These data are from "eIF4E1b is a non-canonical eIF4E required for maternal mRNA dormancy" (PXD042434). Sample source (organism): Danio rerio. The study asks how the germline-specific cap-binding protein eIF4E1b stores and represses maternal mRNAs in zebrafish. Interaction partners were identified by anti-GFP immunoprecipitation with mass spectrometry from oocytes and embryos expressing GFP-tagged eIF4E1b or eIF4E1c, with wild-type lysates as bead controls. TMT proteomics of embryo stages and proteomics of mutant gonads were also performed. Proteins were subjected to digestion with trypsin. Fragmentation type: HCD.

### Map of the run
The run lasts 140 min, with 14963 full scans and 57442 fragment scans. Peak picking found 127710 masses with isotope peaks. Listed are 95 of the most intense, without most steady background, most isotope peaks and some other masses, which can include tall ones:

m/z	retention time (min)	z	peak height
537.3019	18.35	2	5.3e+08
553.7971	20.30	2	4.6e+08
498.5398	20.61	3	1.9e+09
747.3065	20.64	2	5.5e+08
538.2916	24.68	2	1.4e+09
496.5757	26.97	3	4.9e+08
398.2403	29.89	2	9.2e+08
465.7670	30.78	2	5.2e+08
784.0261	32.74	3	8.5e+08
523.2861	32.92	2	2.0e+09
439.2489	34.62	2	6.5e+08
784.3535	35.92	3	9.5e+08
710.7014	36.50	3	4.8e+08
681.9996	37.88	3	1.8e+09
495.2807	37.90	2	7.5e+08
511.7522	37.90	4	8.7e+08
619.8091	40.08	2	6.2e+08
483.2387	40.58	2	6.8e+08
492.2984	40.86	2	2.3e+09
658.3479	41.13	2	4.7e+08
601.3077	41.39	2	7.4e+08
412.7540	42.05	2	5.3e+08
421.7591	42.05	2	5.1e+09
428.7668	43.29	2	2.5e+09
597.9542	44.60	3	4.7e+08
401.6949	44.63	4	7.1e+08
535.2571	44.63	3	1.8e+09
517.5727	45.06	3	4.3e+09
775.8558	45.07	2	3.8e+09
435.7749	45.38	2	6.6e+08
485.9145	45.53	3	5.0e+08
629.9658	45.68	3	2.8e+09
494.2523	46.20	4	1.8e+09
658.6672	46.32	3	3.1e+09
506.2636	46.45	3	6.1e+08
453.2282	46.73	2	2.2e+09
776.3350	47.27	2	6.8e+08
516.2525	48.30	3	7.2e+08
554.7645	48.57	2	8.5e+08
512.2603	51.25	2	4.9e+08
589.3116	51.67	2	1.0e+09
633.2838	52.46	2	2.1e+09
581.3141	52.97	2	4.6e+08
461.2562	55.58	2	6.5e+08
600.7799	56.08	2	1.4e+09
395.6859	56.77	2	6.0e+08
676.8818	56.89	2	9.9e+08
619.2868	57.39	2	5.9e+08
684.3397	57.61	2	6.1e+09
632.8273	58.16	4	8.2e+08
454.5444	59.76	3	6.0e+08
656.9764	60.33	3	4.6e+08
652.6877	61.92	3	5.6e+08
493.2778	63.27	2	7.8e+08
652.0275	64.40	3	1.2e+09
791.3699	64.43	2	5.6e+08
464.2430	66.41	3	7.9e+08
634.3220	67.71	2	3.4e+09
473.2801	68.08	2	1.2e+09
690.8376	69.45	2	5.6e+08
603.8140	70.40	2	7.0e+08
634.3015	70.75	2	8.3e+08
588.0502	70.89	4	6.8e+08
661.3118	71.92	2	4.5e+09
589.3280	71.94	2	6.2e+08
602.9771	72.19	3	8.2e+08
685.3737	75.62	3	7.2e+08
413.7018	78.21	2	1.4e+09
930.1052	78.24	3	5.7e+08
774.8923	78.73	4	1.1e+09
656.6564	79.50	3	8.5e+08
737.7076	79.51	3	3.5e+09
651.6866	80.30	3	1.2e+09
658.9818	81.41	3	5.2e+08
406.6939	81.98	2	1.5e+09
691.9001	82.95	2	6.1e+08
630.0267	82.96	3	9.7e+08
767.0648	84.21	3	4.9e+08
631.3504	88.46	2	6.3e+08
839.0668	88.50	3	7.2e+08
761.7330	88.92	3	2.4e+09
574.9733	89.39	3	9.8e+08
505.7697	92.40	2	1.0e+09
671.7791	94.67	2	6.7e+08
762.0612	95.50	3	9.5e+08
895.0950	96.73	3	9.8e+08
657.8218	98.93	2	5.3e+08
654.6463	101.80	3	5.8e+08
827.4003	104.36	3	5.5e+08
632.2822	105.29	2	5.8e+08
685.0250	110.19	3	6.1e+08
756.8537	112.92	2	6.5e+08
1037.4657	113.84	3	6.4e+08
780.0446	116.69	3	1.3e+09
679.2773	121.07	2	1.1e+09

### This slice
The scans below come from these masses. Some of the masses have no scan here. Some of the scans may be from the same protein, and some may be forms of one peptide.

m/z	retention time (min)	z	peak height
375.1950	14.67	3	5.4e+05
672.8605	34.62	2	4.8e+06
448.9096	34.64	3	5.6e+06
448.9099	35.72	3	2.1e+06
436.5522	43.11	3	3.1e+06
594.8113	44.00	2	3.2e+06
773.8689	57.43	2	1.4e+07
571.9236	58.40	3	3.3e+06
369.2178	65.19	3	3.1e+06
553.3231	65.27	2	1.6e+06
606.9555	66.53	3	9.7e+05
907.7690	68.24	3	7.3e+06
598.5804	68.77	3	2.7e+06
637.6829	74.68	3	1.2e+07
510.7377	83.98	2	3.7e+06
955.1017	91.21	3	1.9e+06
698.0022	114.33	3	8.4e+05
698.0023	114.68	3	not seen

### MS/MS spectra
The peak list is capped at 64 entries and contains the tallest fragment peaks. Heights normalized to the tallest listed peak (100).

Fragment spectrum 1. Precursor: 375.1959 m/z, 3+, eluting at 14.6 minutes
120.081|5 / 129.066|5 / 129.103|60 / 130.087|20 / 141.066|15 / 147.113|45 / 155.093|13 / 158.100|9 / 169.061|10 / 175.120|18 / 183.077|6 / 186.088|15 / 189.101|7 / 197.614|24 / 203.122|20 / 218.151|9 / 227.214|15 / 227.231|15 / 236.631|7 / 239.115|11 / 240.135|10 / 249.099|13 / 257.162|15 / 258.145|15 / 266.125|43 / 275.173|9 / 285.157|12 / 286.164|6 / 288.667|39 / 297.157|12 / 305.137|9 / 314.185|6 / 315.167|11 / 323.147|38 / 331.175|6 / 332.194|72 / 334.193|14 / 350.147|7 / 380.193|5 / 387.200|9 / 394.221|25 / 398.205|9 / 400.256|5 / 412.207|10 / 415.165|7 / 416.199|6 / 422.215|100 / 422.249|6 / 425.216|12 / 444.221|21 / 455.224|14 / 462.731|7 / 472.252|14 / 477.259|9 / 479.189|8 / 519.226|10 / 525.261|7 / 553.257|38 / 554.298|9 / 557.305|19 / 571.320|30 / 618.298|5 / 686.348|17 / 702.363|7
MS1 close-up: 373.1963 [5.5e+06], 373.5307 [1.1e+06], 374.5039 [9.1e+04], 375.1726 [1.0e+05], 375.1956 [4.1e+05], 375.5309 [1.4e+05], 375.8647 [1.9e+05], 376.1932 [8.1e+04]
Interpretation: no confident match

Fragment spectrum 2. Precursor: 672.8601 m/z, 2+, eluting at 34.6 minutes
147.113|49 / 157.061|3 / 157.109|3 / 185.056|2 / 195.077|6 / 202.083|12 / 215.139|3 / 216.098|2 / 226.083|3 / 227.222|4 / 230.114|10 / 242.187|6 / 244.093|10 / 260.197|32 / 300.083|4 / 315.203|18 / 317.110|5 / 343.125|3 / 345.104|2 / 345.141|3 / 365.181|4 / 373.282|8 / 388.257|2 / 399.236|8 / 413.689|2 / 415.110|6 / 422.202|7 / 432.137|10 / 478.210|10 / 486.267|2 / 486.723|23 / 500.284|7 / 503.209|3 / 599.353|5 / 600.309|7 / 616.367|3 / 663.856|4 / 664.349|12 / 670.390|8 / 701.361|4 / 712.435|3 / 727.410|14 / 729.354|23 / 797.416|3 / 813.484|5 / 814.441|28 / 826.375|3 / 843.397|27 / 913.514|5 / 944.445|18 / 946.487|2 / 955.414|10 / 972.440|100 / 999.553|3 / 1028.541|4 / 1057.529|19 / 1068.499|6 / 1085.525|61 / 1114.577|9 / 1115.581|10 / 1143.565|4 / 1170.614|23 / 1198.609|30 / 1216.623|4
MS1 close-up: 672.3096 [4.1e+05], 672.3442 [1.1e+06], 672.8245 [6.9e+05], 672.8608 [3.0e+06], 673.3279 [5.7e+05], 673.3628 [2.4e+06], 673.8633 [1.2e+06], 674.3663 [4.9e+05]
Interpretation: RLESNENELLK
How sure: 99%
From: Caveolae-associated protein 1b (cavin1b, A6NA21)
Matched peaks: {"147.113": "y1+ +K", "260.197": "y2+ +L", "373.282": "y3+ +L", "616.367": "y5+ +NE", "946.487": "y8+ +SNE", "399.236": "b3+ +RLE", "486.267": "b4+ +S", "600.309": "b5+ +N", "729.354": "b6+ +E", "365.181": "b6++", "843.397": "b7+ +N", "422.202": "b7++", "972.440": "b8+ +E", "486.723": "b8++", "1085.525": "b9+ +L", "1198.609": "b10+ +L", "242.187": "y2-H2O+", "826.375": "b7-NH3+", "413.689": "b7-NH3++", "955.414": "b8-NH3+", "478.210": "b8-NH3++", "1068.499": "b9-NH3+", "701.361": "a6+", "944.445": "a8+", "1057.529": "a9+", "1170.614": "a10+", "663.856": "precursor-H2O++", "664.349": "precursor-NH3++", "202.083": "int(SN)", "216.098": "int(NE-CO)", "226.083": "int(NE-H2O)", "244.093": "int(NE)"}

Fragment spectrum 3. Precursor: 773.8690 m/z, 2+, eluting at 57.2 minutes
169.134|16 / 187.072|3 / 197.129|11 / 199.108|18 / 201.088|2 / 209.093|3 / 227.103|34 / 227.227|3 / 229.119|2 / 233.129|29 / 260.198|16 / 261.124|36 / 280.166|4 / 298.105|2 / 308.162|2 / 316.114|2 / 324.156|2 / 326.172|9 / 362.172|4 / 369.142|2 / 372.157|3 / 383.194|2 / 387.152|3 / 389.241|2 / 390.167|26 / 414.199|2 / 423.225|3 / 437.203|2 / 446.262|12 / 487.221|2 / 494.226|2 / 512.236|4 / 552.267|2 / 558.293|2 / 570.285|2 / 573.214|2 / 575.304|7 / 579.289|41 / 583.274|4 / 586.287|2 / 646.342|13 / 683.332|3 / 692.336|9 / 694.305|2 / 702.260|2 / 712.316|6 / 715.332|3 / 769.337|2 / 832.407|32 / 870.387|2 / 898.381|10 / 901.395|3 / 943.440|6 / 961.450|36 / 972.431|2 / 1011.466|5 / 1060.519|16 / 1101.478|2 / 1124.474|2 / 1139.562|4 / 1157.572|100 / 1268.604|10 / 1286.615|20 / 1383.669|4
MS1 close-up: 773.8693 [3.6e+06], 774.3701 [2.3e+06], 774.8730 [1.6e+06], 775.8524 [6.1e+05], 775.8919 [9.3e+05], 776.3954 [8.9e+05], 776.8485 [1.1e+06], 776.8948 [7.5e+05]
Interpretation: YPEPVEGEAEGELK
How sure: 99%
From: Caveolae-associated protein 1b (cavin1b, A6NA21)
Matched peaks: {"260.198": "y2+ +LK", "389.241": "y3+ +E", "446.262": "y4+ +G", "575.304": "y5+ +E", "646.342": "y6+ +A", "832.407": "y8+ +GE", "961.450": "y9+ +E", "1060.519": "y10+ +V", "1157.572": "y11+ +P", "579.289": "y11++", "1286.615": "y12+ +E", "1383.669": "y13+ +P", "692.336": "y13++", "261.124": "b2+ +YP", "390.167": "b3+ +E", "487.221": "b4+ +P", "586.287": "b5+ +V", "715.332": "b6+ +E", "901.395": "b8+ +GE", "972.431": "b9+ +A", "1101.478": "b10+ +E", "943.440": "y9-H2O+", "1139.562": "y11-H2O+", "570.285": "y11-H2O++", "1268.604": "y12-H2O+", "683.332": "y13-H2O++", "372.157": "b3-H2O+", "233.129": "a2+", "362.172": "a3+", "558.293": "a5+", "169.134": "int(PV-CO)", "187.072": "int(EG)", "197.129": "int(PV)", "199.108": "int(PE-CO)", "201.088": "int(EA)", "209.093": "int(PE-H2O)", "227.103": "int(PE)", "229.119": "int(VE)", "298.105": "int(EGE-H2O)", "308.162": "int(EPV-H2O)", "316.114": "int(EGE)", "324.156": "int(PEP)", "326.172": "int(EPV)", "383.194": "int(PVEG)", "387.152": "int(EGEA)", "423.225": "int(PEPV)", "512.236": "int(PVEGE)", "552.267": "int(PEPVE)", "583.274": "int(PVEGEA)"}

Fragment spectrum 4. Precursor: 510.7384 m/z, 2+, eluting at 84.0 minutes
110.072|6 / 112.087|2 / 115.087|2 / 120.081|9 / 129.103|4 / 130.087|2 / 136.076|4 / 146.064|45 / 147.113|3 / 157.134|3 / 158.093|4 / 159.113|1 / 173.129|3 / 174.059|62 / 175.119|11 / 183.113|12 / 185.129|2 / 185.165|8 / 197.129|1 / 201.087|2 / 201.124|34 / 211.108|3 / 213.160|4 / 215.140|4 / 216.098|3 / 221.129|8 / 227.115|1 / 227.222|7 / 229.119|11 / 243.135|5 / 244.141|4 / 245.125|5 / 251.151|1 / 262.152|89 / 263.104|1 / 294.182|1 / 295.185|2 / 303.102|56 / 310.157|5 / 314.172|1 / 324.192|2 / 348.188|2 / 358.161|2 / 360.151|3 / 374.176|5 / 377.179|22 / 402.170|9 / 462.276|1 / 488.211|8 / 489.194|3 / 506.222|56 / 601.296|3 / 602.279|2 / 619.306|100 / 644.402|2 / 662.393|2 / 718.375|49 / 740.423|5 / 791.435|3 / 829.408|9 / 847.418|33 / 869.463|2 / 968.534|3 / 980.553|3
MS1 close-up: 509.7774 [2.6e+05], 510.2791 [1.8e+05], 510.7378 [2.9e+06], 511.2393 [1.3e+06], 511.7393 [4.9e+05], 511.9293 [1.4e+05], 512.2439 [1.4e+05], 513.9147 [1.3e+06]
Interpretation: [Acetyl]-MEVIEDSR
How sure: 99%
From: Caveolae-associated protein 1b (cavin1b, A6NA21)
Matched peaks: {"175.119": "y1+ +R", "262.152": "y2+ +S", "377.179": "y3+ +D", "506.222": "y4+ +E", "619.306": "y5+ +I", "310.157": "y5++", "718.375": "y6+ +V", "847.418": "y7+ +E", "174.059": "b1+ +[Acetyl]-M", "303.102": "b2+ +E", "402.170": "b3+ +V", "158.093": "y1-NH3+", "244.141": "y2-H2O+", "245.125": "y2-NH3+", "360.151": "y3-NH3+", "488.211": "y4-H2O+", "489.194": "y4-NH3+", "601.296": "y5-H2O+", "602.279": "y5-NH3+", "829.408": "y7-H2O+", "146.064": "a1+", "374.176": "a3+", "185.165": "int(VI-CO)", "201.124": "int(EV-CO)", "211.108": "int(EV-H2O)", "213.160": "int(VI)", "215.140": "int(IE-CO)", "229.119": "int(EV)", "243.135": "int(IE)", "358.161": "int(IED)", "112.087": "imm. R-NH3"}

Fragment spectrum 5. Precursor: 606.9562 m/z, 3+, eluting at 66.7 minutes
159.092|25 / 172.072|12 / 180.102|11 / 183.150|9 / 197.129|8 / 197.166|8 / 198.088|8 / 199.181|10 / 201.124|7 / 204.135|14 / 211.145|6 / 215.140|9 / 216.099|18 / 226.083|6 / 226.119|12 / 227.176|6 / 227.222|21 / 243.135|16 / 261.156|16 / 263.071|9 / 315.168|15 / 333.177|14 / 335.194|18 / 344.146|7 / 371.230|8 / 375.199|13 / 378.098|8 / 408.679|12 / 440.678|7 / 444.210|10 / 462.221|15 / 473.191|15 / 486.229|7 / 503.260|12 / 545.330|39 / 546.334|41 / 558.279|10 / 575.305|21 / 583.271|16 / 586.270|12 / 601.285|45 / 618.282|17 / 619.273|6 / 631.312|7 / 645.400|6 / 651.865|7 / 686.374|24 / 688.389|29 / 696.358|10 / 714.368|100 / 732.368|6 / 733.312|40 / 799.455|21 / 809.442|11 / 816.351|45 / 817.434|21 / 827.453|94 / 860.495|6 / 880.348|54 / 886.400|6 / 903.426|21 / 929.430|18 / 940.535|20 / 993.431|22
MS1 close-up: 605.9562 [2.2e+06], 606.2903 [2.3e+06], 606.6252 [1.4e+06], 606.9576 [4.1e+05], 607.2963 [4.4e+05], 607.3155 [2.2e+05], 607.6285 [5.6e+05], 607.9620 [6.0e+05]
Interpretation: no peptide assigned
Seems to contain ions of: KLEEMTGNVELLEEGK, charge 3, m/z 606.98; its peaks: y2+ 204.135, y3+ 333.177, b3+ 371.230, y4+ 462.221, y5+ 575.305, b5+ 631.312, y6+ 688.389, y7+ 817.434, b8+ 903.426

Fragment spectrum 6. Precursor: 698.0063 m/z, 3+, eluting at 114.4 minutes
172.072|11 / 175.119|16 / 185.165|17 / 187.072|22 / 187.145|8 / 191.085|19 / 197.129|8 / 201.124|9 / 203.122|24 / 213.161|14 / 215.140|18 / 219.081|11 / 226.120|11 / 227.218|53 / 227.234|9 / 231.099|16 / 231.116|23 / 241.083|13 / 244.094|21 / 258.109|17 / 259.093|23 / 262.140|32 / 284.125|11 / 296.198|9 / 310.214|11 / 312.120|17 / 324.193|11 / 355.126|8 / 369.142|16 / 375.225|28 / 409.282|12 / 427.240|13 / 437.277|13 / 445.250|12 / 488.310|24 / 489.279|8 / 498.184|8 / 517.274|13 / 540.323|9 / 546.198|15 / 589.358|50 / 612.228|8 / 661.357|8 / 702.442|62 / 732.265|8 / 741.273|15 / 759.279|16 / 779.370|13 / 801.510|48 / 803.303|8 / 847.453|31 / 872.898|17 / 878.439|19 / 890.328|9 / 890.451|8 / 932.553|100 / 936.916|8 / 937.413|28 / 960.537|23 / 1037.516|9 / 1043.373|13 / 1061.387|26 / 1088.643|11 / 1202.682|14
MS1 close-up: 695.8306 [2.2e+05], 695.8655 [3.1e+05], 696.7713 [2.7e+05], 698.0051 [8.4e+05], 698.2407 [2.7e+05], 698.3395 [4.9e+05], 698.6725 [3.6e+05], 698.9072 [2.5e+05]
Interpretation: EEAGEGGEMNGVMVLTLLDK
How sure: 99%
From: Caveolae-associated protein 1b (cavin1b, A6NA21)
Matched peaks: {"262.140": "y2+ +DK", "375.225": "y3+ +L", "488.310": "y4+ +L", "589.358": "y5+ +T", "702.442": "y6+ +L", "801.510": "y7+ +V", "932.553": "y8+ +M", "1088.643": "y10+ +GV", "1202.682": "y11+ +N", "259.093": "b2+ +EE", "759.279": "b8+", "890.328": "b9+ +M", "1061.387": "b11+ +NG", "241.083": "b2-H2O+", "312.120": "b3-H2O+", "369.142": "b4-H2O+", "498.184": "b5-H2O+", "612.228": "b7-H2O+", "741.273": "b8-H2O+", "1043.373": "b11-H2O+", "231.099": "a2+", "172.072": "int(NG)", "185.165": "int(VL-CO)", "187.072": "int(GE)", "187.145": "int(LT-CO)", "197.129": "int(LT-H2O)", "203.122": "int(VM-CO)", "213.161": "int(VL)", "215.140": "int(LT)", "231.116": "int(VM)", "244.094": "int(GEG)", "258.109": "int(EAG)", "445.250": "int(MVLT)"}

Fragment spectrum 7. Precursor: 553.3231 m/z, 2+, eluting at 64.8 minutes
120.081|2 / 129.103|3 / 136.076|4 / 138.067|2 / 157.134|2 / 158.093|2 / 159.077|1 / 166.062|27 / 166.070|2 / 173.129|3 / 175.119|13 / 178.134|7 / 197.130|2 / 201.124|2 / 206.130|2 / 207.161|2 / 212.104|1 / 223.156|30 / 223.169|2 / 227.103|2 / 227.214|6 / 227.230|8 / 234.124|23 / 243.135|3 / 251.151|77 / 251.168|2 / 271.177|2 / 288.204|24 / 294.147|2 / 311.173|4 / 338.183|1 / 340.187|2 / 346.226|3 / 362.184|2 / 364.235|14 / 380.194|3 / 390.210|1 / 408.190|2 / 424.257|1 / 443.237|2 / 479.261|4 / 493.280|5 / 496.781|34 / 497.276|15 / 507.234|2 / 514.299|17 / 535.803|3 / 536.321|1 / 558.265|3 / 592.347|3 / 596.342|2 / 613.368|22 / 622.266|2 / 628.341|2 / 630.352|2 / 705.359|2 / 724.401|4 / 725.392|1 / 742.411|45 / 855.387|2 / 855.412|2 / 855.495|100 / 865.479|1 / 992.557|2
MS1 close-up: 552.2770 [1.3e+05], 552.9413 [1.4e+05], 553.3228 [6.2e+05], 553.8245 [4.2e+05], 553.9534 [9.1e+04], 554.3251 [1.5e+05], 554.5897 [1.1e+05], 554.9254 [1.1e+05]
Interpretation: LHLEVPELR
How sure: 99%
From: Caveolae-associated protein 1b (cavin1b, A6NA21)
Matched peaks: {"175.119": "y1+ +R", "288.204": "y2+ +L", "514.299": "y4+ +PE", "613.368": "y5+ +V", "742.411": "y6+ +E", "855.495": "y7+ +L", "992.557": "y8+ +H", "496.781": "y8++", "251.151": "b2+ +LH", "364.235": "b3+ +L", "493.280": "b4+ +E", "592.347": "b5+ +V", "158.093": "y1-NH3+", "271.177": "y2-NH3+", "497.276": "y4-NH3+", "596.342": "y5-NH3+", "724.401": "y6-H2O+", "346.226": "b3-H2O+", "223.156": "a2+", "197.130": "int(VP)", "227.103": "int(PE)", "243.135": "int(LE)", "340.187": "int(PEL)", "362.184": "int(HLE-H2O)", "380.194": "int(HLE)", "479.261": "int(HLEV)"}

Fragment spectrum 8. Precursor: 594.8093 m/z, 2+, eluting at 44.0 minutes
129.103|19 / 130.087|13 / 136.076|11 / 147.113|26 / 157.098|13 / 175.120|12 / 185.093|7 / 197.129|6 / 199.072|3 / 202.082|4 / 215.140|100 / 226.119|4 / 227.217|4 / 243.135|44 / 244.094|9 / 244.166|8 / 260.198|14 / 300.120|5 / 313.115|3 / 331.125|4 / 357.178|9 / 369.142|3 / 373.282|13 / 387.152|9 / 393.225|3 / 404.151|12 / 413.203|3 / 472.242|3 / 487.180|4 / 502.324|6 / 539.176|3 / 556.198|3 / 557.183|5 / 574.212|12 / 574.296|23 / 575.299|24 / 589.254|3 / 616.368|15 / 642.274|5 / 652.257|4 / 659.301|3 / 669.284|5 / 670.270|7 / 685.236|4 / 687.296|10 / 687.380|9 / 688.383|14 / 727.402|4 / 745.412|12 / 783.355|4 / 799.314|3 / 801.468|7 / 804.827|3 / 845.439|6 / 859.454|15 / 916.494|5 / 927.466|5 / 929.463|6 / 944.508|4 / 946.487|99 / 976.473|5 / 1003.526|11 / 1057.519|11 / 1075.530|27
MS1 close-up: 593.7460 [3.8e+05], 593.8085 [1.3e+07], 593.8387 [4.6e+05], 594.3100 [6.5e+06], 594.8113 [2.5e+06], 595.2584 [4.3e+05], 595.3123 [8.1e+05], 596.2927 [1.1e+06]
Against scan 2, this peptide measures about 156.10 Da lighter. The peaks in common include that scan's y1+, y2+, y3+, y5+ and y8+. Shifted by that mass: that scan's b3+ to 243.135 (b2+ here), b7+ to 687.296 (b6+ here).
Interpretation: LESNENELLK
How sure: 99%
From: Caveolae-associated protein 1b (cavin1b, A6NA21)
Matched peaks: {"147.113": "y1+ +K", "260.198": "y2+ +L", "373.282": "y3+ +L", "502.324": "y4+ +E", "616.368": "y5+ +N", "745.412": "y6+ +E", "859.454": "y7+ +N", "946.487": "y8+ +S", "1075.530": "y9+ +E", "243.135": "b2+ +LE", "687.296": "b6+", "129.103": "y1-H2O+", "130.087": "y1-NH3+", "727.402": "y6-H2O+", "929.463": "y8-NH3+", "1057.519": "y9-H2O+", "669.284": "b6-H2O+", "670.270": "b6-NH3+", "799.314": "b7-NH3+", "215.140": "a2+", "659.301": "a6+", "202.082": "int(SN)", "244.094": "int(NE)", "313.115": "int(ESN-H2O)", "331.125": "int(ESN)", "357.178": "int(NEL)", "487.180": "int(NENE)"}

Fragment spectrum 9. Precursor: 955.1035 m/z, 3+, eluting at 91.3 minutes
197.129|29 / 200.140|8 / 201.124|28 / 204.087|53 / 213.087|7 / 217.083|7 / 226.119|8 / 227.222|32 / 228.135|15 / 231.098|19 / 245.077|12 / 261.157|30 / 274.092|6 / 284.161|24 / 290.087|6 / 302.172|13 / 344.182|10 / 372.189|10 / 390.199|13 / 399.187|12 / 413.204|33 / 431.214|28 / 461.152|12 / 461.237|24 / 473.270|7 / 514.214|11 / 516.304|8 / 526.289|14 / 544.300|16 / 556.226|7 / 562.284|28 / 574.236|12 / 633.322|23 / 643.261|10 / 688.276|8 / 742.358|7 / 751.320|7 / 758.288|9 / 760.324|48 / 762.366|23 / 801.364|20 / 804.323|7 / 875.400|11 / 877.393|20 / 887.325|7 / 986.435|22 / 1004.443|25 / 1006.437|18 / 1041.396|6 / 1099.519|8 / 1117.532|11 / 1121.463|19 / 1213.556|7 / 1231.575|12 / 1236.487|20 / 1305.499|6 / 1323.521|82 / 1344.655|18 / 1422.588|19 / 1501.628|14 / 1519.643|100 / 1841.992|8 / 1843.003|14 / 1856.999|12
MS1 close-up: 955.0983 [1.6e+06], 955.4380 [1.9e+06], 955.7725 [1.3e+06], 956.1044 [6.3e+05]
Interpretation: SLTEISEDEINLPVSDDEDEATAENK
How sure: 99%
From: Caveolae-associated protein 1b (cavin1b, A6NA21)
Matched peaks: {"261.157": "y2+ +NK", "390.199": "y3+ +E", "461.237": "y4+ +A", "562.284": "y5+ +T", "633.322": "y6+ +A", "762.366": "y7+ +E", "877.393": "y8+ +D", "1006.437": "y9+ +E", "1121.463": "y10+ +D", "1236.487": "y11+ +D", "1323.521": "y12+ +S", "1422.588": "y13+ +V", "1519.643": "y14+ +P", "760.324": "y14++", "201.124": "b2+ +SL", "302.172": "b3+ +T", "431.214": "b4+ +E", "544.300": "b5+ +I", "875.400": "b8+ +SED", "1004.443": "b9+ +E", "1117.532": "b10+ +I", "1231.575": "b11+ +N", "1344.655": "b12+ +L", "372.189": "y3-H2O+", "1501.628": "y14-H2O+", "751.320": "y14-H2O++", "284.161": "b3-H2O+", "413.204": "b4-H2O+", "526.289": "b5-H2O+", "742.358": "b7-H2O+", "986.435": "b9-H2O+", "1099.519": "b10-H2O+", "1213.556": "b11-H2O+", "516.304": "a5+", "197.129": "int(PV)", "200.140": "int(IN-CO)", "213.087": "int(TE-H2O)", "217.083": "int(SE)", "228.135": "int(IN)", "231.098": "int(TE)", "245.077": "int(ED)", "344.182": "int(LTE)", "399.187": "int(PVSD)", "461.152": "int(SEDE)", "514.214": "int(PVSDD)", "643.261": "int(PVSDDE)"}

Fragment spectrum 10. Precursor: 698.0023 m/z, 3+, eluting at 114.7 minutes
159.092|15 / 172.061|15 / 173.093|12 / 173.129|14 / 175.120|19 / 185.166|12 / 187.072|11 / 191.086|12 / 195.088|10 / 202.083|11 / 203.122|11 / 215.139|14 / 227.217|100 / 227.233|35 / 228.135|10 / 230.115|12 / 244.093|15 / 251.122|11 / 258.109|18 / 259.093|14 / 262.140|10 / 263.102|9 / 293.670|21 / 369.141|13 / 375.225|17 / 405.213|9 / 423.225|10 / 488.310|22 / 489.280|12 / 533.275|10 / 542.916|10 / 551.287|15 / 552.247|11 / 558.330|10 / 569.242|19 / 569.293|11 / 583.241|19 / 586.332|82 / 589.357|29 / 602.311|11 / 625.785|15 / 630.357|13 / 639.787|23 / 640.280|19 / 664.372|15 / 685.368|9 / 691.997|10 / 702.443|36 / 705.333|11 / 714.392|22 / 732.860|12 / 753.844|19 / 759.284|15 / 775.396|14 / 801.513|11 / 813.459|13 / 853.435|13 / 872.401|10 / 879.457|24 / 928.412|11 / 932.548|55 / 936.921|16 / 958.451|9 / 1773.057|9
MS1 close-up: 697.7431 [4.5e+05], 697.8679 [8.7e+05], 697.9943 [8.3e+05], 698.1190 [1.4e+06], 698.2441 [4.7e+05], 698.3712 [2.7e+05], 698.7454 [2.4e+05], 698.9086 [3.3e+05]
Same precursor as scan 6 and at about the same time. Shared peaks include scan 6's b8+, y2+, y3+, y4+, y5+, y6+, y7+ and y8+.
Interpretation: EEAGEGGEMNGVMVLTLLDK
How sure: 99%
From: Caveolae-associated protein 1b (cavin1b, A6NA21)
Matched peaks: {"262.140": "y2+ +DK", "375.225": "y3+ +L", "488.310": "y4+ +L", "589.357": "y5+ +T", "702.443": "y6+ +L", "801.513": "y7+ +V", "932.548": "y8+ +M", "853.435": "y16++", "259.093": "b2+ +EE", "759.284": "b8+", "369.141": "b4-H2O+", "691.997": "precursor-H2O+++", "244.093": "int(GEG)", "258.109": "int(EAG)"}

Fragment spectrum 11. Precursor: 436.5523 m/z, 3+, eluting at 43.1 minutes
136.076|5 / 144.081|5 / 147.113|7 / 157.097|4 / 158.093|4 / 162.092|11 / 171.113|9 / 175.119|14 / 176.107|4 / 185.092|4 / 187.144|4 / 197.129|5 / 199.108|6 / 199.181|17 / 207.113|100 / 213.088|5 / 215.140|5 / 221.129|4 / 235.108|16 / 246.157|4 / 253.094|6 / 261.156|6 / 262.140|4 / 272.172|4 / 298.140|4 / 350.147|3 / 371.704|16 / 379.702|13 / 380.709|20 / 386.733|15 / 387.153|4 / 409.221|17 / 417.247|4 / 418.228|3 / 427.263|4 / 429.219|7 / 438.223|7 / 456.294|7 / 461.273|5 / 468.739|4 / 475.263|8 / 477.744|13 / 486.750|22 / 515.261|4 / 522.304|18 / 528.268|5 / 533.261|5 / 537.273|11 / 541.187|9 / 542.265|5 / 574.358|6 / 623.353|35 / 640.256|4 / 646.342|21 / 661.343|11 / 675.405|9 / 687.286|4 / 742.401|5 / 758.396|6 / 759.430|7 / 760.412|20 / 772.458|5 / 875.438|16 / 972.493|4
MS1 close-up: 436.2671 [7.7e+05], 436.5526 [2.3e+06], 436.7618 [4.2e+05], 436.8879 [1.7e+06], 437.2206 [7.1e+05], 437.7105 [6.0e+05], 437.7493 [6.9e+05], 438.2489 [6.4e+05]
Interpretation: SFTPDHTIYAR
How sure: 99%
From: Caveolae-associated protein 1b (cavin1b, A6NA21)
Matched peaks: {"175.119": "y1+ +R", "246.157": "y2+ +A", "409.221": "y3+ +Y", "522.304": "y4+ +I", "623.353": "y5+ +T", "760.412": "y6+ +H", "380.709": "y6++", "875.438": "y7+ +D", "438.223": "y7++", "972.493": "y8+ +P", "486.750": "y8++", "537.273": "y9++ +T", "235.108": "b2+ +SF", "158.093": "y1-NH3+", "742.401": "y6-H2O+", "371.704": "y6-H2O++", "429.219": "y7-H2O++", "477.744": "y8-H2O++", "528.268": "y9-H2O++", "207.113": "a2+", "171.113": "int(TP-CO)", "185.092": "int(PD-CO)", "187.144": "int(TI-CO)", "197.129": "int(TI-H2O)", "199.108": "int(TP)", "213.088": "int(PD)", "215.140": "int(TI)", "253.094": "int(DH)", "350.147": "int(PDH)", "515.261": "int(HTIY)", "136.076": "imm. Y"}

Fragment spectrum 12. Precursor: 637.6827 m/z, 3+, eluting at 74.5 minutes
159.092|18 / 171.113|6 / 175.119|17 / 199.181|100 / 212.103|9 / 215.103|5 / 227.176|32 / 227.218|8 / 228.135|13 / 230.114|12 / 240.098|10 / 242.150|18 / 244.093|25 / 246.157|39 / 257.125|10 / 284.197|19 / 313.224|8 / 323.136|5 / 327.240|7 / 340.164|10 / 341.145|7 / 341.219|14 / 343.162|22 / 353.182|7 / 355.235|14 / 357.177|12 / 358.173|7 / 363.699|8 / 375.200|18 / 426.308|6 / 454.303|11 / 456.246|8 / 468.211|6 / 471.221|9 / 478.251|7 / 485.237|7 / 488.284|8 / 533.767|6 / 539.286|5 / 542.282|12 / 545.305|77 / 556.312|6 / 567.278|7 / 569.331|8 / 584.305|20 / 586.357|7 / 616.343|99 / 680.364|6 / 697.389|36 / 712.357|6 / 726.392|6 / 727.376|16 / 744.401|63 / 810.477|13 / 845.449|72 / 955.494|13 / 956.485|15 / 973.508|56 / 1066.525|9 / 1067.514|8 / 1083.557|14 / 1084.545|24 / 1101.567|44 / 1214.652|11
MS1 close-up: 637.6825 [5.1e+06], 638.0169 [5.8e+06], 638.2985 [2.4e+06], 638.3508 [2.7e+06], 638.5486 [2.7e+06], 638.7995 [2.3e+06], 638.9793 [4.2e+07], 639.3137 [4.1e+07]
Interpretation: IIGAVDQIQQTQAGLEAR
How sure: 99%
From: Caveolae-associated protein 1b (cavin1b, A6NA21)
Matched peaks: {"175.119": "y1+ +R", "246.157": "y2+ +A", "375.200": "y3+ +E", "488.284": "y4+ +L", "545.305": "y5+ +G", "616.343": "y6+ +A", "744.401": "y7+ +Q", "845.449": "y8+ +T", "973.508": "y9+ +Q", "1101.567": "y10+ +Q", "1214.652": "y11+ +I", "227.176": "b2+ +II", "284.197": "b3+ +G", "355.235": "b4+ +A", "454.303": "b5+ +V", "569.331": "b6+ +D", "697.389": "b7+ +Q", "810.477": "b8+ +I", "358.173": "y3-NH3+", "726.392": "y7-H2O+", "727.376": "y7-NH3+", "363.699": "y7-H2O++", "955.494": "y9-H2O+", "956.485": "y9-NH3+", "478.251": "y9-H2O++", "1083.557": "y10-H2O+", "1084.545": "y10-NH3+", "542.282": "y10-H2O++", "680.364": "b7-NH3+", "199.181": "a2+", "327.240": "a4+", "426.308": "a5+", "171.113": "int(IG)", "212.103": "int(QT-H2O)", "215.103": "int(VD)", "228.135": "int(GAV)", "230.114": "int(QT)", "242.150": "int(QI)", "244.093": "int(DQ)", "257.125": "int(QQ)", "341.219": "int(IGAV)", "343.162": "int(VDQ)", "357.177": "int(DQI)", "456.246": "int(VDQI)", "485.237": "int(DQIQ)"}

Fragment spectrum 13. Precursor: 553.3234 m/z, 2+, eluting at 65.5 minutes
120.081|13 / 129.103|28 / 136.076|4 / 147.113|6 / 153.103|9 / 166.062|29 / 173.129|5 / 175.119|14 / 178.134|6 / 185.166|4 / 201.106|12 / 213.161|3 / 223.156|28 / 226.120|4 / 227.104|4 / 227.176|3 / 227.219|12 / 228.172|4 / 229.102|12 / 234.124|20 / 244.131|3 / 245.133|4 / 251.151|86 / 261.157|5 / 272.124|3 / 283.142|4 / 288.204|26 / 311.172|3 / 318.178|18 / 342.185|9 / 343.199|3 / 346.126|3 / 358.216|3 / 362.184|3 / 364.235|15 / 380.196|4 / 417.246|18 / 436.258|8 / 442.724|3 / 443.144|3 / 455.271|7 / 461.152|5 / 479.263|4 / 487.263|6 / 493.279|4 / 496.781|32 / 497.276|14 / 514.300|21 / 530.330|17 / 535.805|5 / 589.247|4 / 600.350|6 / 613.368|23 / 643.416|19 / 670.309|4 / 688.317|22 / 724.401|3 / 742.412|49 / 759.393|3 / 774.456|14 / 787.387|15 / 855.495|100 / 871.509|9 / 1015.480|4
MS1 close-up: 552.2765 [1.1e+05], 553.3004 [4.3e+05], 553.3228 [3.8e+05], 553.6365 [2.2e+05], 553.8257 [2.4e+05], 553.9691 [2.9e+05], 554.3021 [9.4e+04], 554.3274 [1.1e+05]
Same precursor as scan 7. Recurring here: scan 7's b4+, y1+, y2+, y4+, y5+, y6+, y7+ and y8++.
Interpretation: LHLEVPELR
How sure: 99%
From: Caveolae-associated protein 1b (cavin1b, A6NA21)
Matched peaks: {"175.119": "y1+ +R", "288.204": "y2+ +L", "417.246": "y3+ +E", "514.300": "y4+ +P", "613.368": "y5+ +V", "742.412": "y6+ +E", "855.495": "y7+ +L", "496.781": "y8++ +H", "251.151": "b2+ +LH", "364.235": "b3+ +L", "493.279": "b4+ +E", "497.276": "y4-NH3+", "724.401": "y6-H2O+", "223.156": "a2+", "227.104": "int(PE)", "362.184": "int(HLE-H2O)", "380.196": "int(HLE)", "479.263": "int(HLEV)"}
Likely also present: VKDTEDVPMILVGNK, charge 3, m/z 553.30; its peaks: y1+ 147.113, b2+ 228.172, y2+ 261.157, y3+ 318.178, b3+ 343.199, y5+ 530.330, y6+ 643.416, b6+ 688.317, y7+ 774.456, b7+ 787.387, y8+ 871.509, b9+ 1015.480

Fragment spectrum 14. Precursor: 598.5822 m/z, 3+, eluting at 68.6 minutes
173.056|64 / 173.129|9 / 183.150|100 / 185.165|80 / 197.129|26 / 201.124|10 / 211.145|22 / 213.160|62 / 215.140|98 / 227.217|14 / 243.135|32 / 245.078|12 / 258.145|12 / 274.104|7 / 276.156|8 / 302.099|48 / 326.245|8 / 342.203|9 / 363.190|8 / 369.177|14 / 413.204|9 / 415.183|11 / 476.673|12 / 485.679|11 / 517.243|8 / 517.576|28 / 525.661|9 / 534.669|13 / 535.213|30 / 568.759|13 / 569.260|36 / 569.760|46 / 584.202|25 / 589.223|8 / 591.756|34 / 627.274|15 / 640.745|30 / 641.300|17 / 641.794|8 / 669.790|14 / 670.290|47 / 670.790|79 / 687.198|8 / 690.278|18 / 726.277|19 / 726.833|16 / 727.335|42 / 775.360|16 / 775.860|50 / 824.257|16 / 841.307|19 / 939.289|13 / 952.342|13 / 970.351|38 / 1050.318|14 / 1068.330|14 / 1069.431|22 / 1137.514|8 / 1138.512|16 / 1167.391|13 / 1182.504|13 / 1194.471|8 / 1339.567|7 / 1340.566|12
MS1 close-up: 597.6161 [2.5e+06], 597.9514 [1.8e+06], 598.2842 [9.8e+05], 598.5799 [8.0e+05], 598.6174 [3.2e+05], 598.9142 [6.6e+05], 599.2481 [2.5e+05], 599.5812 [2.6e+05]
Interpretation: GDELVLVEDHDRDS[Phospho]D
How sure: 90%
From: Caveolae-associated protein 1b (cavin1b, A6NA21)
Matched peaks: {"687.198": "y5+", "824.257": "y6+ +H", "939.289": "y7+ +D", "1068.330": "y8+ +E", "534.669": "y8++", "1167.391": "y9+ +V", "584.202": "y9++", "640.745": "y10++ +L", "690.278": "y11++ +V", "173.056": "b2+ +GD", "302.099": "b3+ +E", "415.183": "b4+ +L", "589.223": "y5-H3PO4+", "726.277": "y6-H3PO4+", "841.307": "y7-H3PO4+", "970.351": "y8-H3PO4+", "1050.318": "y8-H2O+", "485.679": "y8-H3PO4++", "525.661": "y8-H2O++", "1069.431": "y9-H3PO4+", "535.213": "y9-H3PO4++", "1182.504": "y10-H3PO4+", "591.756": "y10-H3PO4++", "274.104": "a3+", "326.245": "int(LVL)", "342.203": "int(ELV)"}

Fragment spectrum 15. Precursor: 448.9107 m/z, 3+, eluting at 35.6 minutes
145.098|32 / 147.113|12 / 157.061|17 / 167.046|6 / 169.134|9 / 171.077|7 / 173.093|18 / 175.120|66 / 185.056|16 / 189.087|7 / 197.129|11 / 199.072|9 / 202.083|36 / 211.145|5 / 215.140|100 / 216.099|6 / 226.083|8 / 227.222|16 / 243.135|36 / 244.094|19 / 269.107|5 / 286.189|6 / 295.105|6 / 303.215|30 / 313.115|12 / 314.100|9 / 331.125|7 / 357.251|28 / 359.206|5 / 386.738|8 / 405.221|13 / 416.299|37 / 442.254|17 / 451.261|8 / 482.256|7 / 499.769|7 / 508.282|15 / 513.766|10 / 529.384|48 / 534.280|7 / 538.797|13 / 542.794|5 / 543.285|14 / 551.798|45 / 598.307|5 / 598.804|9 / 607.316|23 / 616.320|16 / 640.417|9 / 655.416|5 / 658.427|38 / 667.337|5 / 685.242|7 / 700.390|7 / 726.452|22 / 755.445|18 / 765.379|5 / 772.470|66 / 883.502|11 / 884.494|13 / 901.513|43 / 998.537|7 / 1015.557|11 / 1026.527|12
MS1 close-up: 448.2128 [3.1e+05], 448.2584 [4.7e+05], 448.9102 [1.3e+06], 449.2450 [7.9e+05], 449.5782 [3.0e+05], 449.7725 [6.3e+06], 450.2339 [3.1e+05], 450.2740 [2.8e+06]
Against scan 8, this peptide measures about 156.11 Da heavier. The peaks in common include that scan's b2+. Moved by the same mass: that scan's y1+ to 303.215 (y2+ here), y2+ to 416.299 (y3+ here), y3+ to 529.384 (y4+ here), y4+ to 658.427 (y5+ here), y5+ to 772.470 (y6+ here).
Interpretation: LESNENELLKR
How sure: 99%
From: Caveolae-associated protein 1b (cavin1b, A6NA21)
Matched peaks: {"175.120": "y1+ +R", "303.215": "y2+ +K", "416.299": "y3+ +L", "529.384": "y4+ +L", "658.427": "y5+ +E", "772.470": "y6+ +N", "386.738": "y6++", "901.513": "y7+ +E", "451.261": "y7++", "1015.557": "y8+ +N", "508.282": "y8++", "551.798": "y9++ +S", "616.320": "y10++ +E", "243.135": "b2+ +LE", "286.189": "y2-NH3+", "640.417": "y5-H2O+", "755.445": "y6-NH3+", "883.502": "y7-H2O+", "884.494": "y7-NH3+", "442.254": "y7-H2O++", "998.537": "y8-NH3+", "499.769": "y8-NH3++", "542.794": "y9-H2O++", "543.285": "y9-NH3++", "607.316": "y10-H2O++", "215.140": "a2+", "202.083": "int(SN)", "216.099": "int(NE-CO)", "226.083": "int(NE-H2O)", "244.094": "int(NE)", "313.115": "int(ESN-H2O)", "331.125": "int(ESN)"}

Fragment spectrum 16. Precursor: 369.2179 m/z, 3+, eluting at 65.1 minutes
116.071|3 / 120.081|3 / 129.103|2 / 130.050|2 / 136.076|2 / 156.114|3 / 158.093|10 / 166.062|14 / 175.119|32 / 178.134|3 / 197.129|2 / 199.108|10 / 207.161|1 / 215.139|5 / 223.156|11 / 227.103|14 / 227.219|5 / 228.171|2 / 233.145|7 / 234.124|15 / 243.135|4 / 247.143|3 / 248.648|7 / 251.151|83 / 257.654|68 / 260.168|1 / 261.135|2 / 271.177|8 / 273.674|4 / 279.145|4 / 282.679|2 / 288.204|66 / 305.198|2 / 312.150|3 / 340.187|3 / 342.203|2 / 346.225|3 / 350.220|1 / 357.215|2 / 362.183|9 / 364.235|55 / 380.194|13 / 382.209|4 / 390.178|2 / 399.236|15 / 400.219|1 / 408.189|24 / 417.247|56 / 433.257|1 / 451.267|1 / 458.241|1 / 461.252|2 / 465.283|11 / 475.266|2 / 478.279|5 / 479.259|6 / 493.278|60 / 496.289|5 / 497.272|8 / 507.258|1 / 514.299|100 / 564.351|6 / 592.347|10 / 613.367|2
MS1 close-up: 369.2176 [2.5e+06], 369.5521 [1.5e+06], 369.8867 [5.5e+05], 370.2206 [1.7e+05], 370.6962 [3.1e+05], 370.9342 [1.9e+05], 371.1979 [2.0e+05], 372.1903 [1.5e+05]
The same neutral mass as scan 7, in a different charge state and at about the same time. Shared peaks include that scan's b2+, b3+, b4+, b5+, y1+, y2+, y4+ and y5+.
Interpretation: LHLEVPELR
How sure: 99%
From: Caveolae-associated protein 1b (cavin1b, A6NA21)
Matched peaks: {"175.119": "y1+ +R", "288.204": "y2+ +L", "417.247": "y3+ +E", "514.299": "y4+ +P", "257.654": "y4++", "613.367": "y5+ +V", "251.151": "b2+ +LH", "364.235": "b3+ +L", "493.278": "b4+ +E", "247.143": "b4++", "592.347": "b5+ +V", "158.093": "y1-NH3+", "271.177": "y2-NH3+", "399.236": "y3-H2O+", "400.219": "y3-NH3+", "496.289": "y4-H2O+", "497.272": "y4-NH3+", "248.648": "y4-H2O++", "346.225": "b3-H2O+", "475.266": "b4-H2O+", "223.156": "a2+", "465.283": "a4+", "564.351": "a5+", "197.129": "int(VP)", "199.108": "int(PE-CO)", "215.139": "int(LE-CO)", "227.103": "int(PE)", "243.135": "int(LE)", "340.187": "int(PEL)", "342.203": "int(LEV)", "362.183": "int(HLE-H2O)", "380.194": "int(HLE)", "479.259": "int(HLEV)"}

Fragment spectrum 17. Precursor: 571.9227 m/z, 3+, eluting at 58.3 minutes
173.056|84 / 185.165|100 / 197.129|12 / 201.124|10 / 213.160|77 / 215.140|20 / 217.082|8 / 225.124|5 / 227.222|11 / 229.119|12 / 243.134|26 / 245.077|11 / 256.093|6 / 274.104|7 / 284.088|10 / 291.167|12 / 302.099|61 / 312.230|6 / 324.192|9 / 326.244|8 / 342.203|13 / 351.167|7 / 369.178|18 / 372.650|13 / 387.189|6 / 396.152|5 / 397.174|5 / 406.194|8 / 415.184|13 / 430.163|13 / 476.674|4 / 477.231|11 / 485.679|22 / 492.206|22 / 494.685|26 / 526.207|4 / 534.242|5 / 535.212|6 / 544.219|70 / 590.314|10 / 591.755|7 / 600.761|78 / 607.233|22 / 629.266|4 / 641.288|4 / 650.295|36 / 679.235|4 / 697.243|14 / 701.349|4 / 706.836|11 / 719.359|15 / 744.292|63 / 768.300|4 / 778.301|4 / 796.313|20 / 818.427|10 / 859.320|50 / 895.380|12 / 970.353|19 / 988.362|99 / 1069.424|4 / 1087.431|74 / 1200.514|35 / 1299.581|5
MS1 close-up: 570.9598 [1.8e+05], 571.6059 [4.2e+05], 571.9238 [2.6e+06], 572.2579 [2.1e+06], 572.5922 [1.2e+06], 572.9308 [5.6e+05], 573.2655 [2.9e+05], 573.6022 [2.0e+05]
Relative to scan 14, the neutral mass is about 79.98 Da lighter. The peaks in common include scan 14's b2+, b3+ and b4+. Moved by the same mass, divided by the ion's charge: scan 14's y5+ to 607.233, y6+ to 744.292, y7+ to 859.320, y8+ to 988.362, y8++ to 494.685.
Interpretation: GDELVLVEDHDRDSD
How sure: 99%
From: Caveolae-associated protein 1b (cavin1b, A6NA21)
Matched peaks: {"492.206": "y4+", "607.233": "y5+ +D", "744.292": "y6+ +H", "372.650": "y6++", "859.320": "y7+ +D", "430.163": "y7++", "988.362": "y8+ +E", "494.685": "y8++", "1087.431": "y9+ +V", "544.219": "y9++", "1200.514": "y10+ +L", "600.761": "y10++", "1299.581": "y11+ +V", "650.295": "y11++", "706.836": "y12++ +L", "173.056": "b2+ +GD", "302.099": "b3+ +E", "415.184": "b4+ +L", "970.353": "y8-H2O+", "485.679": "y8-H2O++", "1069.424": "y9-H2O+", "535.212": "y9-H2O++", "591.755": "y10-H2O++", "641.288": "y11-H2O++", "284.088": "b3-H2O+", "397.174": "b4-H2O+", "274.104": "a3+", "387.189": "a4+", "185.165": "int(LV-CO)", "201.124": "int(VE-CO)", "213.160": "int(LV)", "215.140": "int(EL-CO)", "217.082": "int(DE-CO)", "225.124": "int(EL-H2O)", "229.119": "int(VE)", "243.134": "int(EL)", "245.077": "int(DE)", "312.230": "int(VLV)", "324.192": "int(ELV-H2O)", "326.244": "int(LVL)", "342.203": "int(ELV)"}

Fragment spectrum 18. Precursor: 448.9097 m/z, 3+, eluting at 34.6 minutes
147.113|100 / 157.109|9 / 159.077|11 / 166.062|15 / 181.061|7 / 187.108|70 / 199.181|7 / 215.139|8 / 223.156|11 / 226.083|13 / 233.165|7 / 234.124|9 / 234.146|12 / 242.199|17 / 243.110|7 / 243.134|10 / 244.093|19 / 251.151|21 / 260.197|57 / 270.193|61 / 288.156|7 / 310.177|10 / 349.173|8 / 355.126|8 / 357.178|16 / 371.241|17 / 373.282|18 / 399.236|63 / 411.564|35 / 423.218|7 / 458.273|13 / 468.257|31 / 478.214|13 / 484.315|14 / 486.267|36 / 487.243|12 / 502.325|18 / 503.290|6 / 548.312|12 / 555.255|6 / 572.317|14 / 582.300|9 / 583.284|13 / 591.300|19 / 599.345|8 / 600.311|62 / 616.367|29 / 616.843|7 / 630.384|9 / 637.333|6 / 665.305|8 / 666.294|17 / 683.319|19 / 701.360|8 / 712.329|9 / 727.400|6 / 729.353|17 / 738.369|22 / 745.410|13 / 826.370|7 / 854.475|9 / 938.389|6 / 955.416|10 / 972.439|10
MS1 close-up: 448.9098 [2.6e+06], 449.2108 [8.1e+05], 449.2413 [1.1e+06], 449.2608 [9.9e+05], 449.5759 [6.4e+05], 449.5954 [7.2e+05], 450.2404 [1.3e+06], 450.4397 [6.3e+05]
Same neutral mass as scan 2, at another charge and at about the same time. Shared peaks include that scan's b4+, b5+, b6+, b8+, y1+, y2+, y3+ and y5+.
Interpretation: RLESNENELLK
How sure: 99%
From: Caveolae-associated protein 1b (cavin1b, A6NA21)
Matched peaks: {"147.113": "y1+ +K", "260.197": "y2+ +L", "373.282": "y3+ +L", "502.325": "y4+ +E", "616.367": "y5+ +N", "745.410": "y6+ +E", "270.193": "b2+ +RL", "399.236": "b3+ +E", "486.267": "b4+ +S", "600.311": "b5+ +N", "729.353": "b6+ +E", "972.439": "b8+ +NE", "484.315": "y4-H2O+", "599.345": "y5-NH3+", "727.400": "y6-H2O+", "468.257": "b4-H2O+", "582.300": "b5-H2O+", "583.284": "b5-NH3+", "712.329": "b6-NH3+", "826.370": "b7-NH3+", "955.416": "b8-NH3+", "478.214": "b8-NH3++", "591.300": "b10-NH3++", "242.199": "a2+", "371.241": "a3+", "458.273": "a4+", "572.317": "a5+", "701.360": "a6+", "215.139": "int(LE-CO)", "226.083": "int(NE-H2O)", "243.134": "int(LE)", "244.093": "int(NE)", "357.178": "int(NEL)"}

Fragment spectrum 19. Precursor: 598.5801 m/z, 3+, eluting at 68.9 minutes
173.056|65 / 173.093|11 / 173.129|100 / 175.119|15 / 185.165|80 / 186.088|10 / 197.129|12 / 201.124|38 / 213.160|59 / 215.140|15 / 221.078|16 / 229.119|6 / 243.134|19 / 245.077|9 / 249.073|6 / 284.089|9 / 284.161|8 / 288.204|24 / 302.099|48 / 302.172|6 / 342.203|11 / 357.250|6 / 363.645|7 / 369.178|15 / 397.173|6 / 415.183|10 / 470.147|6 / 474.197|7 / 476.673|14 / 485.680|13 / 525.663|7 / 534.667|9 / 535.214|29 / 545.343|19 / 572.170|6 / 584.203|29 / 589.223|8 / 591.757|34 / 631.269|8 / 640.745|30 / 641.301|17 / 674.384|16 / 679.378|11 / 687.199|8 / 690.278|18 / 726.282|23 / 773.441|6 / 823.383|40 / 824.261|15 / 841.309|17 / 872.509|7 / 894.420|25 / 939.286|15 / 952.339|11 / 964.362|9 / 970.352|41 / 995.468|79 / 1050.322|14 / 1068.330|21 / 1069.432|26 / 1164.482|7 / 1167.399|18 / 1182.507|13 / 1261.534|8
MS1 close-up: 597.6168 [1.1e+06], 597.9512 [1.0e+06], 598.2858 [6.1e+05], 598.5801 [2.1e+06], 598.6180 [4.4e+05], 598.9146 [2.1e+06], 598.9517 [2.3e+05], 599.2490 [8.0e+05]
The same precursor as scan 14 and at about the same time. The peaks in common include scan 14's y6+, y7+, y8+, y8++, y9+, y9++, y10++ and y11++.
Interpretation: GDELVLVEDHDRDS[Phospho]D
How sure: 95%
From: Caveolae-associated protein 1b (cavin1b, A6NA21)
Matched peaks: {"572.170": "y4+", "687.199": "y5+ +D", "824.261": "y6+ +H", "939.286": "y7+ +D", "470.147": "y7++", "1068.330": "y8+ +E", "534.667": "y8++", "1167.399": "y9+ +V", "584.203": "y9++", "640.745": "y10++ +L", "690.278": "y11++ +V", "173.056": "b2+ +GD", "302.099": "b3+ +E", "415.183": "b4+ +L", "474.197": "y4-H3PO4+", "589.223": "y5-H3PO4+", "726.282": "y6-H3PO4+", "363.645": "y6-H3PO4++", "841.309": "y7-H3PO4+", "970.352": "y8-H3PO4+", "1050.322": "y8-H2O+", "485.680": "y8-H3PO4++", "525.663": "y8-H2O++", "535.214": "y9-H3PO4++", "1182.507": "y10-H3PO4+", "591.757": "y10-H3PO4++", "284.089": "b3-H2O+", "397.173": "b4-H2O+", "185.165": "int(LV-CO)", "201.124": "int(VE-CO)", "213.160": "int(LV)", "215.140": "int(EL-CO)", "229.119": "int(VE)", "243.134": "int(EL)", "245.077": "int(DE)", "342.203": "int(ELV)"}

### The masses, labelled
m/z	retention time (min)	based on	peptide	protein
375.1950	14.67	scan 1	unknown	-
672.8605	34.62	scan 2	RLESNENELLK	cavin1b
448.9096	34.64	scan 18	RLESNENELLK	cavin1b
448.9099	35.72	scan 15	LESNENELLKR	cavin1b
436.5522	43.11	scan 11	SFTPDHTIYAR	cavin1b
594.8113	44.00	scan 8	LESNENELLK	cavin1b
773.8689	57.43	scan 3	YPEPVEGEAEGELK	cavin1b
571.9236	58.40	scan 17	GDELVLVEDHDRDSD	cavin1b
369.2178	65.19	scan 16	LHLEVPELR	cavin1b
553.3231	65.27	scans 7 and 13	LHLEVPELR	cavin1b
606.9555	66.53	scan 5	unknown	-
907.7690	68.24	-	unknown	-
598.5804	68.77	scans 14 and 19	GDELVLVEDHDRDS[Phospho]D	cavin1b
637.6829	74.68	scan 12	IIGAVDQIQQTQAGLEAR	cavin1b
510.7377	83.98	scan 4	[Acetyl]-MEVIEDSR	cavin1b
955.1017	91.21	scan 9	SLTEISEDEINLPVSDDEDEATAENK	cavin1b
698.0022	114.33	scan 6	EEAGEGGEMNGVMVLTLLDK	cavin1b
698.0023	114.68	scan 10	EEAGEGGEMNGVMVLTLLDK	cavin1b

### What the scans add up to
- Scans 2, 3, 4, 6, 7, 8, 9, 10, 11, 12, 13, 14, 15, 16, 17, 18 and 19: 11 peptides of Caveolae-associated protein 1b (cavin1b, A6NA21). These scans cover residues 1-17, 19-44, 52-89, 148-159, 185-198, 349-359 and 440-454 of its 454 residues.